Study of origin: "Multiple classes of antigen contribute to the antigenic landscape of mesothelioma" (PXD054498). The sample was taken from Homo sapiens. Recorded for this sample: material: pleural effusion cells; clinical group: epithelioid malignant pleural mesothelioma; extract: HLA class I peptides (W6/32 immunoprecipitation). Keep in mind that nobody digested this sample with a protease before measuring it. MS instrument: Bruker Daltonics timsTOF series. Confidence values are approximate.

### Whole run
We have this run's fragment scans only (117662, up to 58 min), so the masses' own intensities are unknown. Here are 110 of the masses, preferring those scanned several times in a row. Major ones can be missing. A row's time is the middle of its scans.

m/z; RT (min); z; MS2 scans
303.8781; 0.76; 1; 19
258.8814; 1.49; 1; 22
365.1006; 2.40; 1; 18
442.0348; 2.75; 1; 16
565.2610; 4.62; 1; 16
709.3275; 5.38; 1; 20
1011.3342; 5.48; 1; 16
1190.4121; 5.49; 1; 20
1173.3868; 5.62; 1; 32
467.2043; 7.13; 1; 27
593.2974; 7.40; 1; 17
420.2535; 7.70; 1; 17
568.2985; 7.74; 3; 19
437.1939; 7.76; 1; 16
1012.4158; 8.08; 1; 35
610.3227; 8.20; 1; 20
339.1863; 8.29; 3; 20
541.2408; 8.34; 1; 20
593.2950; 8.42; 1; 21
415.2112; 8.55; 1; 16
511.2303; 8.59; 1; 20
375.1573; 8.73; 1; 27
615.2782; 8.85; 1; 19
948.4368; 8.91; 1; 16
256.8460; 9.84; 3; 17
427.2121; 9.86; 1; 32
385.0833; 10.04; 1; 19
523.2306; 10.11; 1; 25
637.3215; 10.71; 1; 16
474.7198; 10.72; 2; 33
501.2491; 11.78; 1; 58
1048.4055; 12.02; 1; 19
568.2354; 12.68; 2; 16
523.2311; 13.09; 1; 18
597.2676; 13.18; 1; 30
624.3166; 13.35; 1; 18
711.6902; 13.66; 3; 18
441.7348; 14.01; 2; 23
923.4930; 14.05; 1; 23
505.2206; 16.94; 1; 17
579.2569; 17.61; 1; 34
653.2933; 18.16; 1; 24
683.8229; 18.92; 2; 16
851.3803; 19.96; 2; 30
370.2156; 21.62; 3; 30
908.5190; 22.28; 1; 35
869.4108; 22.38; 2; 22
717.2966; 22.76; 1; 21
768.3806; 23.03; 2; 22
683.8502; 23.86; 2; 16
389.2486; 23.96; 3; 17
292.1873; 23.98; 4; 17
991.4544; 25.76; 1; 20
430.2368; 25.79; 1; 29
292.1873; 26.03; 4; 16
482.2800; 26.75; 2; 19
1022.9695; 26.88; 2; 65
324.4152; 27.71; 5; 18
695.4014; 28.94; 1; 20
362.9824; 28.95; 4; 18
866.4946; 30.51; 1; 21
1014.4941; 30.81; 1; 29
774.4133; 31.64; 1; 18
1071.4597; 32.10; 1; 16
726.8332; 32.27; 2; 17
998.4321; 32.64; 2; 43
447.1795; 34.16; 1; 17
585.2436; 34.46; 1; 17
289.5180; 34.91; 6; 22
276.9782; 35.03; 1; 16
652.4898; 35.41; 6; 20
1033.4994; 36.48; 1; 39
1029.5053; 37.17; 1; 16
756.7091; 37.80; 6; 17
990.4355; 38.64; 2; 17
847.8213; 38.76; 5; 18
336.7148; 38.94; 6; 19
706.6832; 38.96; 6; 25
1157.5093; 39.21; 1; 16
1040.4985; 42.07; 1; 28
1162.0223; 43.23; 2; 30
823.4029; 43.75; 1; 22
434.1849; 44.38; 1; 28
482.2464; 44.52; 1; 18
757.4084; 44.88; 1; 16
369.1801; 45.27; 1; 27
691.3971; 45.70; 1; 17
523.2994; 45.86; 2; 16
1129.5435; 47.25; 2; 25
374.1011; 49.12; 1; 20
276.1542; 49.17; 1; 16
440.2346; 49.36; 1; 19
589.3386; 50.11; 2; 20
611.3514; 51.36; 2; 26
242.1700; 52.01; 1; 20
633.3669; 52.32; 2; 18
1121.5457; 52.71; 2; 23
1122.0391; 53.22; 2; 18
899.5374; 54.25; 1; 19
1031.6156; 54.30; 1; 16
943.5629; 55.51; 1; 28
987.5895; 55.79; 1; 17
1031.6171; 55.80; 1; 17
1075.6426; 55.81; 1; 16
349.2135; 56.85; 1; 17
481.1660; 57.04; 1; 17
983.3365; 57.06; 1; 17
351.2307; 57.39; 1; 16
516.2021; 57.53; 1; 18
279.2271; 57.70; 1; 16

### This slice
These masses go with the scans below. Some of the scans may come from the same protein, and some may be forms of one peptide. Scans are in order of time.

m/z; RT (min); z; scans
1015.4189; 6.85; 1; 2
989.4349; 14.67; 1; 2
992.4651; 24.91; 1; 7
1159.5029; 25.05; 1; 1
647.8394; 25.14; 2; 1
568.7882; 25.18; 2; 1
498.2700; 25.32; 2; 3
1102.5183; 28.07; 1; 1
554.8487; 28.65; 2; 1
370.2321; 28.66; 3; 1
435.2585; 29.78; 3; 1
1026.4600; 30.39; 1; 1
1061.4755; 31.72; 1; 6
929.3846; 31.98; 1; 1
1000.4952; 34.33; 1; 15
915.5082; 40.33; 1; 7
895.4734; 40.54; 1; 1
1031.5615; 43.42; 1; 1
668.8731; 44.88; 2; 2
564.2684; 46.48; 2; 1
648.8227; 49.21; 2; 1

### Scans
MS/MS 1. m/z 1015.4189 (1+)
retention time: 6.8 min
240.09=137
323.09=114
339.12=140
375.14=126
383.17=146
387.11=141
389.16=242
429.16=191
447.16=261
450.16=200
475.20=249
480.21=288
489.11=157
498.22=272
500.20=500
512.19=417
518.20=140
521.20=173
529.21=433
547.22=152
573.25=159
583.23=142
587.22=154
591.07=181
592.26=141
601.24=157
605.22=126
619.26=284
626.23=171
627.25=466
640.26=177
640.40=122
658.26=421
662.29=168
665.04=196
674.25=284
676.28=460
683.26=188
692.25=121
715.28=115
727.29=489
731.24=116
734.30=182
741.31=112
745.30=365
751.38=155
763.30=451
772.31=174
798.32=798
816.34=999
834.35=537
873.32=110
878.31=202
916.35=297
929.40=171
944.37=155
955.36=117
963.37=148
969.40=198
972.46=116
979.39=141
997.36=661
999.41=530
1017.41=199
Top hit: ATDTETGSAY - near certain, 99%
Source protein: Serine/threonine-protein kinase PLK3 (PLK3, Q9H4B4)
Fragment annotation:
375.14 ETGS internal
389.16 b4
480.21 y5-H2O
498.22 y5
500.20 b5-H2O
518.20 b5
601.24 b6-H2O
619.26 b6
627.25 y6
658.26 b7-H2O
676.28 b7
745.30 b8-H2O
763.30 b8
816.34 b9-H2O
834.35 b9
944.37 y9
997.36 p-H2O

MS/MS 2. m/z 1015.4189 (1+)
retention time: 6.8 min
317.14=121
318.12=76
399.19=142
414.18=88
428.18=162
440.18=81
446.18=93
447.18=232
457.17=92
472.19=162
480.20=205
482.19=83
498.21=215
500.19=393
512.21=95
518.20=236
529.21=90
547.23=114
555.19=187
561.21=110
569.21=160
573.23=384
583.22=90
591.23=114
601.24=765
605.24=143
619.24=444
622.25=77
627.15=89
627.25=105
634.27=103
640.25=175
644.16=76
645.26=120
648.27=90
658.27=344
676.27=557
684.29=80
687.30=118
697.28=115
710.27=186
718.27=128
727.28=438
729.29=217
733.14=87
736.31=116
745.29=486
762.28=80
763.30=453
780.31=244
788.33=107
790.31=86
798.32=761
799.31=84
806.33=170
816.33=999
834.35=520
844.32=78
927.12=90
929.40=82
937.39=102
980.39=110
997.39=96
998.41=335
Same precursor as scan 1 and at about the same time. The peaks in common include scan 1's b5, b7, b8, b9, y5 and y6.
Top hit: ATDTETGSAY - near certain, 99%
Source protein: Serine/threonine-protein kinase PLK3 (PLK3, Q9H4B4)
Fragment annotation:
317.14 TGSA internal
318.12 TDT internal
480.20 y5-H2O
498.21 y5
500.19 b5-H2O
518.20 b5
601.24 b6-H2O
619.24 b6
627.25 y6
648.27 a7
658.27 b7-H2O
676.27 b7
710.27 y7-H2O
745.29 b8-H2O
763.30 b8
806.33 a9
816.33 b9-H2O
834.35 b9
997.39 p-H2O
998.41 p-NH3

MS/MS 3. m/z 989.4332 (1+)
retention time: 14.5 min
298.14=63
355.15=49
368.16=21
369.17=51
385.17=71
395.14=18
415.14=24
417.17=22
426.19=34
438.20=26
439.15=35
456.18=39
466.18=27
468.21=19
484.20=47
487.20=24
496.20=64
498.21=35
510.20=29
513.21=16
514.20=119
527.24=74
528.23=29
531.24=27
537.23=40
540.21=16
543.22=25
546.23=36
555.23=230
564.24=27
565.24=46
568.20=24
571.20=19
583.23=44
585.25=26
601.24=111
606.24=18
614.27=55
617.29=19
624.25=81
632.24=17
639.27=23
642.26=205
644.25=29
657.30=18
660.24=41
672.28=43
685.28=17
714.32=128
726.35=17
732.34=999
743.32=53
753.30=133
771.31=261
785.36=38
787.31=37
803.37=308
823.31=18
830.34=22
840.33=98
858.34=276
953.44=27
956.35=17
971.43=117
Top hit: GEAPAESESL - near certain, 99%
Source protein: DNA excision repair protein ERCC-5 (ERCC5, P28715)
Fragment annotation:
298.14 EAP internal
355.15 b4
369.17 EAPA internal
385.17 PAES internal
426.19 b5
514.20 PAESE internal
527.24 a6
537.23 b6-H2O
546.23 y5-H2O
555.23 b6
564.24 y5
601.24 PAESES internal
614.27 a7
624.25 b7-H2O
642.26 b7
714.32 y7-H2O
732.34 y7
753.30 b8-H2O
771.31 b8
785.36 y8-H2O
803.37 y8
830.34 a9
840.33 b9-H2O
858.34 b9
971.43 p-H2O

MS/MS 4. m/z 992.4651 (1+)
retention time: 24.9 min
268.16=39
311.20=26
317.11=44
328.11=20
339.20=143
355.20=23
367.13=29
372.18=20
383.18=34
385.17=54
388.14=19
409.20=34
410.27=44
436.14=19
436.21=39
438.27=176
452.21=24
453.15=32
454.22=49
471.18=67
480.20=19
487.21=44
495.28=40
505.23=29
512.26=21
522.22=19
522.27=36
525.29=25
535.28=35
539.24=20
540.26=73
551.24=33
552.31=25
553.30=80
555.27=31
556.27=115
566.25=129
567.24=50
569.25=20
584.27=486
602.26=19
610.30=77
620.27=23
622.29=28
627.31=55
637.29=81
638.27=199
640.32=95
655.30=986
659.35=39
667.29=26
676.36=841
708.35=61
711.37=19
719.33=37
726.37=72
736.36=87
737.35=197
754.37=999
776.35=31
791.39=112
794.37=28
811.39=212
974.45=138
Top hit: NSDPGLAVGY - near certain, 99%
Source protein: Thrombospondin-3 (THBS3, P49746) (or a close relative)
Fragment annotation:
268.16 PGL internal
317.11 b3
339.20 PGLA internal
409.20 y4
438.27 PGLAV internal
471.18 b5
556.27 a6
566.25 b6-H2O
567.24 b6-NH3
584.27 b6
627.31 a7
637.29 b7-H2O
638.27 b7-NH3
655.30 b7
676.36 y7
726.37 a8
736.36 b8-H2O
737.35 b8-NH3
754.37 b8
791.39 y8
794.37 b9-NH3
811.39 b9
974.45 p-H2O

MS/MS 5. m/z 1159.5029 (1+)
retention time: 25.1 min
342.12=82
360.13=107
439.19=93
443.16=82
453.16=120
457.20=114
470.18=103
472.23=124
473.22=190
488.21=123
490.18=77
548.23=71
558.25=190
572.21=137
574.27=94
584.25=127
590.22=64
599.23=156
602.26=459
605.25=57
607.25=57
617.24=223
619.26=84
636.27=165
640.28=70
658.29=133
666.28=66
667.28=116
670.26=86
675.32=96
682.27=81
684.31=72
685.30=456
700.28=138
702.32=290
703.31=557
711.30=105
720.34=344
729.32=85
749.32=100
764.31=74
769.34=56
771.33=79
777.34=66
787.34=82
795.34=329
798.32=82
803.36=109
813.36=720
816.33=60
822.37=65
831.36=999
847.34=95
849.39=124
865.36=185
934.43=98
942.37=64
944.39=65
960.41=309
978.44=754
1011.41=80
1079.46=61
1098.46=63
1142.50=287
Top hit: LTEEETQFY - near certain, 99%
Source protein: Serine/threonine-protein kinase 38 (STK38, Q15208) (or a close relative)
Fragment annotation:
342.12 TEE-H2O internal
360.13 TEE internal
439.19 y3-H2O
457.20 y3
473.22 b4
558.25 y4
574.27 a5
584.25 b5-H2O
602.26 b5
670.26 y5-NH3
675.32 a6
685.30 b6-H2O
703.31 b6
798.32 y6-H2O
803.36 a7
813.36 b7-H2O
816.33 y6
831.36 b7
960.41 b8-H2O
978.44 b8

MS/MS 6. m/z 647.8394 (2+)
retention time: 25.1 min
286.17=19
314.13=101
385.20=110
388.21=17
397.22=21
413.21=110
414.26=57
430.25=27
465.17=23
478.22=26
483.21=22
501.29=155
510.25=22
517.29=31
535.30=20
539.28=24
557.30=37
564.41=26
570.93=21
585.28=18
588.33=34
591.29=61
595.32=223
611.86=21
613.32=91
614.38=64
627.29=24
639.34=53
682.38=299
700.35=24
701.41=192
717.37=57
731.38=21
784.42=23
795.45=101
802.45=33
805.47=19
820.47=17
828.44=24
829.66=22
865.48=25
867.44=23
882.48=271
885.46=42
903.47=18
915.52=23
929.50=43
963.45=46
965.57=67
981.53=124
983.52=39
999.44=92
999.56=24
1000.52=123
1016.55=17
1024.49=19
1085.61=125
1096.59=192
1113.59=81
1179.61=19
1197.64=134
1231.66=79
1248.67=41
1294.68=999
Top hit: PTDVSISKTALY - near certain, 99%
Source protein: Transforming acidic coiled-coil-containing protein 2 (TACC2, O95359)
Fragment annotation:
286.17 TAL internal
314.13 b3
413.21 b4
557.30 b11 2+
595.32 b6-H2O
613.32 b6
639.34 p-NH3 2+
682.38 y6
700.35 b7
795.45 y7
828.44 b8
865.48 y8-NH3
882.48 y8
929.50 b9
981.53 y9
983.52 b10-NH3
1000.52 b10
1085.61 a11
1096.59 y10
1113.59 b11
1179.61 y11-H2O
1197.64 y11
1294.68 p

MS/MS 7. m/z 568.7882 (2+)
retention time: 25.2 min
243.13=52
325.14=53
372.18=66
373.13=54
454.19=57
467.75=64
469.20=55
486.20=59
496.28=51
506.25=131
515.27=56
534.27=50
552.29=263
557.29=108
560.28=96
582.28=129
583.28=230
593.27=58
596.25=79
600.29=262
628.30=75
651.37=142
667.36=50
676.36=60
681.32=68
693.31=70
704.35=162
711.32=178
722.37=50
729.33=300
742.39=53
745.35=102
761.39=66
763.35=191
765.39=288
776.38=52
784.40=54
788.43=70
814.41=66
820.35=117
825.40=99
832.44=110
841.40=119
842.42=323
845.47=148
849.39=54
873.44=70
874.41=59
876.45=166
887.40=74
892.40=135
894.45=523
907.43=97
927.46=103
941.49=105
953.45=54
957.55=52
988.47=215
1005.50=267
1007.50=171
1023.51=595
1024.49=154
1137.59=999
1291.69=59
Top hit: IEENVKEYL - near certain, 99%
Source protein: Enolase-phosphatase E1 (ENOPH1, Q9UHY7)
Fragment annotation:
243.13 b2
372.18 b3
373.13 EEN internal
469.20 b4-NH3
486.20 b4
534.27 y4-H2O
552.29 y4
560.28 p-NH3 2+
651.37 y5
765.39 y6
825.40 b7-NH3
842.42 b7
876.45 y7-H2O
894.45 y7
988.47 b8-NH3
1005.50 b8
1023.51 y8
1024.49 y8 isotope

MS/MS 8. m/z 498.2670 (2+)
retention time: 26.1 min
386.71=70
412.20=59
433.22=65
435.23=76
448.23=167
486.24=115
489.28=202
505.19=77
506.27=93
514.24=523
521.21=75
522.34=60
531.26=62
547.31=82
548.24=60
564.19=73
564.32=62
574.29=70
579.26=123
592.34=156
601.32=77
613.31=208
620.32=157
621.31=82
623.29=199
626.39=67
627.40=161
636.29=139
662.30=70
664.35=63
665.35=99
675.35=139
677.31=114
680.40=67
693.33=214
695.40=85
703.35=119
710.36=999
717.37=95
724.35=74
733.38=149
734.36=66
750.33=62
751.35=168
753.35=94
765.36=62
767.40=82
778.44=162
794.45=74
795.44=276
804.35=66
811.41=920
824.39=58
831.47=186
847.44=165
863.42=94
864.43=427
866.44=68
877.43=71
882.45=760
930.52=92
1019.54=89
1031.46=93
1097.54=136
Top hit: IATPVHNML - near certain, 99%
Source protein: Rho guanine nucleotide exchange factor 10 (ARHGEF10, O15013)
Fragment annotation:
433.22 y8-NH3 2+
435.23 TPVH internal
448.23 PVHN internal
514.24 y4
579.26 PVHNM internal
613.31 y5
693.33 y6-NH3
710.36 y6
811.41 y7
864.43 b8
882.45 y8

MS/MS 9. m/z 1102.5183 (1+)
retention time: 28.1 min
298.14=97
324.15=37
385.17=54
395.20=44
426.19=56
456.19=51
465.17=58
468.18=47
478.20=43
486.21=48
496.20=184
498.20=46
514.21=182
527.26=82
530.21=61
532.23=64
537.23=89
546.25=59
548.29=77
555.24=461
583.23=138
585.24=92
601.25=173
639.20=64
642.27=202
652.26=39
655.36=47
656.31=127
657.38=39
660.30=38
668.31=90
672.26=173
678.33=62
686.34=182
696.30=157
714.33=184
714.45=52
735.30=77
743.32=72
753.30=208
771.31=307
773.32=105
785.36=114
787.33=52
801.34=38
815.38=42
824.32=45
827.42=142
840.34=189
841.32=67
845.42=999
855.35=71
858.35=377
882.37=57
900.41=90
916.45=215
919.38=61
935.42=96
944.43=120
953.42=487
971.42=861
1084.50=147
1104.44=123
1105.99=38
Against scan 3, the neutral mass is about 113.09 Da heavier. Shared peaks include scan 3's b6, b7 and b8. Moved by the same mass: scan 3's b9 to 971.42 (b10 here), y7 to 845.42 (y8 here), y8 to 916.45 (y9 here).
Top hit: GEAPAESESLL - near certain, 99%
Source protein: DNA excision repair protein ERCC-5 (ERCC5, P28715)
Fragment annotation:
298.14 EAP internal
385.17 PAES internal
514.21 PAESE internal
537.23 b6-H2O
548.29 y5
555.24 b6
601.25 PAESES internal
642.27 b7
743.32 a8
753.30 b8-H2O
771.31 b8
845.42 y8
916.45 y9
953.42 b10-H2O
971.42 b10
1084.50 p-H2O

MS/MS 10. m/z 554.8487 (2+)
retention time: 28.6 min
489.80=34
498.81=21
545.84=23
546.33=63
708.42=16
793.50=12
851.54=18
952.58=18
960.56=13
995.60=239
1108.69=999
Top hit: RTHTVLLRL - very likely, 90%
Source protein: Thrombospondin-3 (THBS3, P49746)
Fragment annotation:
545.84 p-H2O 2+
546.33 p-NH3 2+
708.42 b6
851.54 y7
952.58 y8
960.56 b8-NH3
1108.69 p

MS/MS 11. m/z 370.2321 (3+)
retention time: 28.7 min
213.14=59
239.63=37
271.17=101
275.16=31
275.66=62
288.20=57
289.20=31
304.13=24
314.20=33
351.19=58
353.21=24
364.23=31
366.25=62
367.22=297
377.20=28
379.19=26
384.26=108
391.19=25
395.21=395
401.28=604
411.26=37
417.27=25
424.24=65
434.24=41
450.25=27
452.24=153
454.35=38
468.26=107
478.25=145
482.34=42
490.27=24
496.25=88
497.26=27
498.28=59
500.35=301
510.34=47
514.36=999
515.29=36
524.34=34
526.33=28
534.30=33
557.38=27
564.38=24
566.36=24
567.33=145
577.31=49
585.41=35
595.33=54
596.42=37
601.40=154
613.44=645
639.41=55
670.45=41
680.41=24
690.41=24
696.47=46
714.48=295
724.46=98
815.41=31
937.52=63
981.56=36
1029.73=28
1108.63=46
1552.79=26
Top hit: RTHTVLLRL - near certain, 99%
Source protein: Thrombospondin-3 (THBS3, P49746)
Fragment annotation:
239.63 b4-H2O 2+
271.17 y2-NH3
288.20 y2
314.20 TVL internal
364.23 p-H2O 3+
367.22 a3
377.20 b3-H2O
384.26 y3-NH3
395.21 b3
401.28 y3
411.26 b7 2+
417.27 y7-H2O 2+
468.26 a4
478.25 b4-H2O
482.34 VLLR internal
496.25 b4
514.36 y4
567.33 a5
577.31 b5-H2O
595.33 b5
596.42 y5-NH3
613.44 y5
690.41 b6-H2O
696.47 y6-H2O
714.48 y6

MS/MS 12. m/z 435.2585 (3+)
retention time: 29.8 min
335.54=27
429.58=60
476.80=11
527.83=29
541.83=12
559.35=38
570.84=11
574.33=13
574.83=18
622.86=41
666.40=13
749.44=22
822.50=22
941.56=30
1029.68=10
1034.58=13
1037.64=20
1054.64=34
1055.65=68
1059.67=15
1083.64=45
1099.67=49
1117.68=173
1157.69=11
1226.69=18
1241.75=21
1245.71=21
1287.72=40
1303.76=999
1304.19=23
Top hit: RLERKRFLW - very likely, 90%
Source protein: Integrator complex subunit 5 (INTS5, Q6P9B9)
Fragment annotation:
429.58 p-NH3 3+
541.83 b8-NH3 2+
574.33 y8 2+
574.83 y8 2+ isotope
666.40 b5-NH3
749.44 y5
822.50 b6-NH3
1034.58 y7
1099.67 b8
1303.76 p

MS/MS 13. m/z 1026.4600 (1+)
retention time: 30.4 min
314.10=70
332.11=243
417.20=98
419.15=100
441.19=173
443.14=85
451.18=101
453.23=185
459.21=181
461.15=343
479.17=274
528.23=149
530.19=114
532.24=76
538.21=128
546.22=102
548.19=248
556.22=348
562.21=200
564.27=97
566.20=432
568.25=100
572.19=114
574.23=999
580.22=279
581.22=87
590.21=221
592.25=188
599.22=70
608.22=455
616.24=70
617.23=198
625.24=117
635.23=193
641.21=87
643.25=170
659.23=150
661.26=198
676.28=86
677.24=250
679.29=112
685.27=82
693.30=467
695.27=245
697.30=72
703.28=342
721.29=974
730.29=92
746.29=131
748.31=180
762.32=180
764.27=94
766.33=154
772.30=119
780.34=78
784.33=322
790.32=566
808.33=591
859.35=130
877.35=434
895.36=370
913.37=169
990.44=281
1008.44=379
Top hit: IESEDFSSL - near certain, 98%
Source protein: DNA excision repair protein ERCC-5 (ERCC5, P28715)
Fragment annotation:
314.10 SED-H2O internal
332.11 SED internal
441.19 b4-H2O
453.23 y4
459.21 b4
461.15 ESED internal
479.17 SEDF internal
556.22 b5-H2O
568.25 y5
574.23 b5
679.29 y6-H2O
693.30 a6
697.30 y6
703.28 b6-H2O
721.29 b6
766.33 y7-H2O
780.34 a7
784.33 y7
790.32 b7-H2O
808.33 b7
877.35 b8-H2O
895.36 b8
913.37 y8
1008.44 p-H2O

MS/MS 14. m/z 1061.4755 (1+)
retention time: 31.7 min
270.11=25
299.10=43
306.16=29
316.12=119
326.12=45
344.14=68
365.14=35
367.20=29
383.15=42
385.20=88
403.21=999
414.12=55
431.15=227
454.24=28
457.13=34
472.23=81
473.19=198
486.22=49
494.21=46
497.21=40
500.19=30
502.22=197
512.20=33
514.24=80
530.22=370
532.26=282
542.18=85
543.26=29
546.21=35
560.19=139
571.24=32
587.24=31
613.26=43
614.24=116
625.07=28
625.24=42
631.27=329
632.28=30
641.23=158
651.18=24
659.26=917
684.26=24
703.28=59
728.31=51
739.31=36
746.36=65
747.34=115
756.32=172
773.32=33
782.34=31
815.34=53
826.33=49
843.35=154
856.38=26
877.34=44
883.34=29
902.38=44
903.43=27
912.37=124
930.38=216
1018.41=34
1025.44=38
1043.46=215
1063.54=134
Top hit: WEDVEPSSL - near certain, 99%
Source protein: Atrial natriuretic peptide receptor 1 (NPR1, P16066)
Fragment annotation:
306.16 y3
316.12 b2
344.14 EDV internal
385.20 y4-H2O
403.21 y4
431.15 b3
473.19 EDVE internal
502.22 a4
512.20 b4-H2O
514.24 y5-H2O
530.22 b4
532.26 y5
631.27 a5
632.28 a5 isotope
641.23 b5-H2O
659.26 b5
728.31 a6
746.36 y7
756.32 b6
815.34 a7
843.35 b7
902.38 a8
912.37 b8-H2O
930.38 b8
1043.46 p-H2O

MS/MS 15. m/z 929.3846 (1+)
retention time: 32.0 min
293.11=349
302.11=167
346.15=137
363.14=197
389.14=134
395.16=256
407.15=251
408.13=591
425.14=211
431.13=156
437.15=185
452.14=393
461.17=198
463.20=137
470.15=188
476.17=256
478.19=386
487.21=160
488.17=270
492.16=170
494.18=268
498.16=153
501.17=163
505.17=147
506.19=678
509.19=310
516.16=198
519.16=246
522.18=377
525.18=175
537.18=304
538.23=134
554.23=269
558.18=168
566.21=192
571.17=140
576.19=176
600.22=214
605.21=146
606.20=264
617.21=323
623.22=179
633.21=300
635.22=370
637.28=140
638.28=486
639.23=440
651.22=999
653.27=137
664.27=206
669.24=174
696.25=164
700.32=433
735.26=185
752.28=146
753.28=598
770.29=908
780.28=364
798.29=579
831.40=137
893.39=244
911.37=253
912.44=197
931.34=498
Top hit: YEDEGGFL - near certain, 99%
Source protein: DNA excision repair protein ERCC-5 (ERCC5, P28715)
Fragment annotation:
293.11 b2
408.13 b3
431.13 EDEG internal
519.16 b4-H2O
537.18 b4
576.19 b5-H2O
623.22 a6
633.21 b6-H2O
637.28 y6
651.22 b6
770.29 a7
780.28 b7-H2O
798.29 b7
911.37 p-H2O

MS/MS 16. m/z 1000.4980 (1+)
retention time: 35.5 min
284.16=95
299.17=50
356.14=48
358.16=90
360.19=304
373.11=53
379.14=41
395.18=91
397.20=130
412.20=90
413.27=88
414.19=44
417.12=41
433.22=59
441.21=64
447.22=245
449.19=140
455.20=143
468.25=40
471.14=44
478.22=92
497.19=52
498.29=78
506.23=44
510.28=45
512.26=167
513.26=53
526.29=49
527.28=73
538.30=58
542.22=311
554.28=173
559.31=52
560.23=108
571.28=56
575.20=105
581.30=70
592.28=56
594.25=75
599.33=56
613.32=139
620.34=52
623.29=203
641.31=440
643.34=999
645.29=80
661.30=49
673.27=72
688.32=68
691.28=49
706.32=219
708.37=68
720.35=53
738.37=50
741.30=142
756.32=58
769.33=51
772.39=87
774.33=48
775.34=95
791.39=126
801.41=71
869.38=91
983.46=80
Top hit: VEEPVSPML - near certain, 99%
Source protein: RE1-silencing transcription factor (REST, Q13127)
Fragment annotation:
284.16 PVS internal
356.14 EEP internal
358.16 b3
360.19 y3
447.22 y4
455.20 b4
526.29 a5
554.28 b5
613.32 a6
623.29 b6-H2O
641.31 b6
643.34 y6
720.35 b7-H2O
738.37 b7
772.39 y7
869.38 b8
983.46 p-NH3

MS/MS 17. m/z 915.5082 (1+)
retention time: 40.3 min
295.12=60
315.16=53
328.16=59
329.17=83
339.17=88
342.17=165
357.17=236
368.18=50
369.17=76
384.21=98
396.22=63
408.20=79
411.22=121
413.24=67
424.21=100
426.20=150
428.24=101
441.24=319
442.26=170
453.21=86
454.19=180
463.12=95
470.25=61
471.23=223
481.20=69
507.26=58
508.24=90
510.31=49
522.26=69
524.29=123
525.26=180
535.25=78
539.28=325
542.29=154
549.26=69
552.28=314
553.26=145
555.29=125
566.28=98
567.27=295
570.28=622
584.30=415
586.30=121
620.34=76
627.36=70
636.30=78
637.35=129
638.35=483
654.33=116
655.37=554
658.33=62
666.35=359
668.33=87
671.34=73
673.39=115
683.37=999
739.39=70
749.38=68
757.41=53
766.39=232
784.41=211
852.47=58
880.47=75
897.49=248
Top hit: IEGGLNVTL - very likely, 95%
Source protein: Poly(rC)-binding protein 2 (PCBP2, Q15366)
Fragment annotation:
315.16 NVT internal
329.17 a4
342.17 GGLN internal
357.17 b4
428.24 y4-H2O
442.26 a5
470.25 b5
566.28 b6-H2O
567.27 b6-NH3
584.30 b6
655.37 y7-H2O
666.35 b7-NH3
673.39 y7
683.37 b7
766.39 b8-H2O
784.41 b8
897.49 p-H2O

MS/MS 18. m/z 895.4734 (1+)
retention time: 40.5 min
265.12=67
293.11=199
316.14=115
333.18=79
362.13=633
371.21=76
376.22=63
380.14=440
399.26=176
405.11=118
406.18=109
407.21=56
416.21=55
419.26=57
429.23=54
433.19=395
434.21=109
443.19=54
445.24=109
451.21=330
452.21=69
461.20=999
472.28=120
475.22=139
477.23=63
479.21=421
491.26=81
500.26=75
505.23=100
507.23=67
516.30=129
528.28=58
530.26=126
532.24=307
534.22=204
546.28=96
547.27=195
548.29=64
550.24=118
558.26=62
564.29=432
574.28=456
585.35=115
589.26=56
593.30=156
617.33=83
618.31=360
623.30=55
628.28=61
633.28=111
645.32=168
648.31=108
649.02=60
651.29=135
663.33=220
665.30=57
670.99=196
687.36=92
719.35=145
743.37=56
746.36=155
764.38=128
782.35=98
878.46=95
Top hit: YESVIATL - near certain, 99%
Source protein: AP-1 complex subunit beta-1 (AP1B1, Q10567)
Fragment annotation:
265.12 a2
293.11 b2
316.14 ESV internal
380.14 b3
399.26 y4-H2O
429.23 ESVI internal
451.21 a4
452.21 a4 isotope
461.20 b4-H2O
479.21 b4
574.28 b5-H2O
585.35 y6-H2O
645.32 b6-H2O
663.33 b6
746.36 b7-H2O
764.38 b7
878.46 p-NH3

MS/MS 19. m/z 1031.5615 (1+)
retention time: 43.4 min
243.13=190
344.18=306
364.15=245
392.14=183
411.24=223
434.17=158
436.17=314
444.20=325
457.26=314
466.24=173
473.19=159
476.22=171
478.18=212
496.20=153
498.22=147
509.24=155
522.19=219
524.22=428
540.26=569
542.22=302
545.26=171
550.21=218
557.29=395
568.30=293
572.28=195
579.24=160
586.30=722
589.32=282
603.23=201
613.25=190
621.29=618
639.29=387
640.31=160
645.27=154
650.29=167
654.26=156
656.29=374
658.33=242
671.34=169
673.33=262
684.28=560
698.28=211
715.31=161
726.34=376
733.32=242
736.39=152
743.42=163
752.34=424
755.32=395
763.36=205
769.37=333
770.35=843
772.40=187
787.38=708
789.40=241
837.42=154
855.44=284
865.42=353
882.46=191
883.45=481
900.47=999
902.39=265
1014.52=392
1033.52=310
Top hit: LETLESNLL - near certain, 99%
Source protein: DNA excision repair protein ERCC-5 (ERCC5, P28715)
Fragment annotation:
243.13 b2
344.18 b3
444.20 LESN internal
457.26 b4
557.29 y5-H2O
568.30 b5-H2O
586.30 b5
671.34 y6-NH3
673.33 b6
769.37 b7-H2O
770.35 b7-NH3
772.40 y7-NH3
787.38 b7
789.40 y7
882.46 b8-H2O
883.45 b8-NH3
900.47 b8
1014.52 p-NH3

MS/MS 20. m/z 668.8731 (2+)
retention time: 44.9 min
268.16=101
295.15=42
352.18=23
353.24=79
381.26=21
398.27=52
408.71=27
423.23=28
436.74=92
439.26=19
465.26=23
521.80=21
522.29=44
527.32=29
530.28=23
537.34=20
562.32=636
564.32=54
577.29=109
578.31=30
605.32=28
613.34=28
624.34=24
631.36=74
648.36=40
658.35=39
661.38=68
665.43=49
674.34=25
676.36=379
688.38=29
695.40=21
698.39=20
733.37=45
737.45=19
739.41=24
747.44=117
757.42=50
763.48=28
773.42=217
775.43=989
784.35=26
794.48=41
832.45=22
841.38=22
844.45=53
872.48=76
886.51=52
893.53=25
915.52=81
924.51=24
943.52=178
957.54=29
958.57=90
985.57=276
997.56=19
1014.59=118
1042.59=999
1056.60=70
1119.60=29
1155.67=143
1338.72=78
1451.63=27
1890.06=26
Top hit: FTEKAVVPLGLY - near certain, 99%
Source protein: Translocator protein (TSPO, P30536)
Fragment annotation:
268.16 PLG internal
352.18 y3
436.74 b8 2+
465.26 y4
521.80 b10 2+
562.32 y5
577.29 b5
648.36 a6
658.35 b6-H2O
661.38 y6
676.36 b6
747.44 a7
757.42 b7-H2O
775.43 b7
872.48 b8
985.57 b9
1014.59 a10
1042.59 b10
1155.67 b11

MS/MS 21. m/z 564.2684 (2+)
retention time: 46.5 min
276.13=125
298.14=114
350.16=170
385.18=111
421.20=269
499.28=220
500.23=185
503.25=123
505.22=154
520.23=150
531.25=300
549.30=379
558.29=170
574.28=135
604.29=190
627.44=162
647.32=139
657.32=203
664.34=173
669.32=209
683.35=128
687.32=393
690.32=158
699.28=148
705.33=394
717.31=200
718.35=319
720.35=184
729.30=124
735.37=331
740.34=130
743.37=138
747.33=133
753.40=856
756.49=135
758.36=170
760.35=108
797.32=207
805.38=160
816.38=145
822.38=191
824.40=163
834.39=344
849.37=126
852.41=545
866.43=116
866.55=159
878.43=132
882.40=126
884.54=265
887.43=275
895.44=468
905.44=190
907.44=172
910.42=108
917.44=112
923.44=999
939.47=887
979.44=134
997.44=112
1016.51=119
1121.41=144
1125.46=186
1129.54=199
Top hit: GMWKTTFAW - near certain, 99%
Source protein: Lysine-specific demethylase 4B (KDM4B, O94953) (or a close relative)
Fragment annotation:
276.13 y2
421.20 TTFA internal
604.29 b5
687.32 b6-H2O
705.33 b6
735.37 y6-H2O
753.40 y6
824.40 a7
834.39 b7-H2O
852.41 b7
895.44 a8
905.44 b8-H2O
923.44 b8
939.47 y7

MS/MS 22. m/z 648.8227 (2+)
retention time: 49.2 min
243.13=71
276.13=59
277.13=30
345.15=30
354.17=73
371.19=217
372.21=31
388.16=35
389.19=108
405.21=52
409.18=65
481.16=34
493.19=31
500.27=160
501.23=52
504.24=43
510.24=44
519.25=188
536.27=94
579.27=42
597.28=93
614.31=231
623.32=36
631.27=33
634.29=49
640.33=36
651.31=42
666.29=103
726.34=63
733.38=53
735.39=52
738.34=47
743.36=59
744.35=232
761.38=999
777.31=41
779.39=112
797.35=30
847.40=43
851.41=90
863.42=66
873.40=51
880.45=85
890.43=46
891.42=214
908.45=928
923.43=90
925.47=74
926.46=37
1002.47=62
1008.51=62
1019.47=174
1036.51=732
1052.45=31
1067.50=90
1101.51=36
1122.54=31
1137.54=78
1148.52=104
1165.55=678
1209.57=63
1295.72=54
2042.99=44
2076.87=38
Top hit: KELENFFQEL - near certain, 99%
Source protein: Calretinin (CALB2, P22676)
Fragment annotation:
243.13 y2-H2O
276.13 FQ internal
371.19 y3-H2O
409.18 NFF internal
500.27 b4
504.24 LENF internal
510.24 b8-NH3 2+
519.25 y4-NH3
536.27 y4
597.28 b5-NH3
614.31 b5
733.38 a6
743.36 b6-H2O
744.35 b6-NH3
761.38 b6
880.45 a7
890.43 b7-H2O
891.42 b7-NH3
908.45 b7
1008.51 a8
1019.47 b8-NH3
1036.51 b8
1137.54 a9
1148.52 b9-NH3
1165.55 b9

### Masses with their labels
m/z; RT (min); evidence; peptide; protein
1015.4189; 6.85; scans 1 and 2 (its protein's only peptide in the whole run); ATDTETGSAY; PLK3 (rests on one peptide)
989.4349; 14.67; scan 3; GEAPAESESL; ERCC5
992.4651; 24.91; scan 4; NSDPGLAVGY; THBS3 (or a close relative)
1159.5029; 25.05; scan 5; LTEEETQFY; STK38 (or a close relative)
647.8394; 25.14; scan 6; PTDVSISKTALY; TACC2
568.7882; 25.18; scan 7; IEENVKEYL; ENOPH1
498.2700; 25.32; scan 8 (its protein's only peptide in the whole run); IATPVHNML; ARHGEF10 (rests on one peptide)
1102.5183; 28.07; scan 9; GEAPAESESLL; ERCC5
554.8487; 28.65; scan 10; RTHTVLLRL; THBS3
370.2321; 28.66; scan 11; RTHTVLLRL; THBS3
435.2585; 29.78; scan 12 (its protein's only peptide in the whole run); RLERKRFLW; INTS5 (rests on one peptide)
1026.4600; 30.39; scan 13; IESEDFSSL; ERCC5
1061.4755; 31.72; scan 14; WEDVEPSSL; NPR1
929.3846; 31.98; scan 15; YEDEGGFL; ERCC5
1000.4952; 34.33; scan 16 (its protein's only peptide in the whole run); VEEPVSPML; REST (rests on one peptide)
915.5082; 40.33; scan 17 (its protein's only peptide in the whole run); IEGGLNVTL; PCBP2 (rests on one peptide)
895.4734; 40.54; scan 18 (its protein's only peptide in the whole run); YESVIATL; AP1B1 (rests on one peptide)
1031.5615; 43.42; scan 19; LETLESNLL; ERCC5
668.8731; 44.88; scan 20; FTEKAVVPLGLY; TSPO
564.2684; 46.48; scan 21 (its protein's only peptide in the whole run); GMWKTTFAW; KDM4B (or a close relative) (rests on one peptide)
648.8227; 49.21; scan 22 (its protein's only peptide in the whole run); KELENFFQEL; CALB2 (rests on one peptide)

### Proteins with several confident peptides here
- Scans 3, 9, 13, 15 and 19: 5 peptides of DNA excision repair protein ERCC-5 (ERCC5, P28715). These scans cover residues 188-196, 266-273, 691-701 and 736-744 of its 1186 residues.
- Scans 4, 10 and 11: 2 peptides of Thrombospondin-3 (THBS3, P49746). These scans cover residues 121-129 and 760-769 of its 956 residues. 1 of the peptides could also come from a close relative.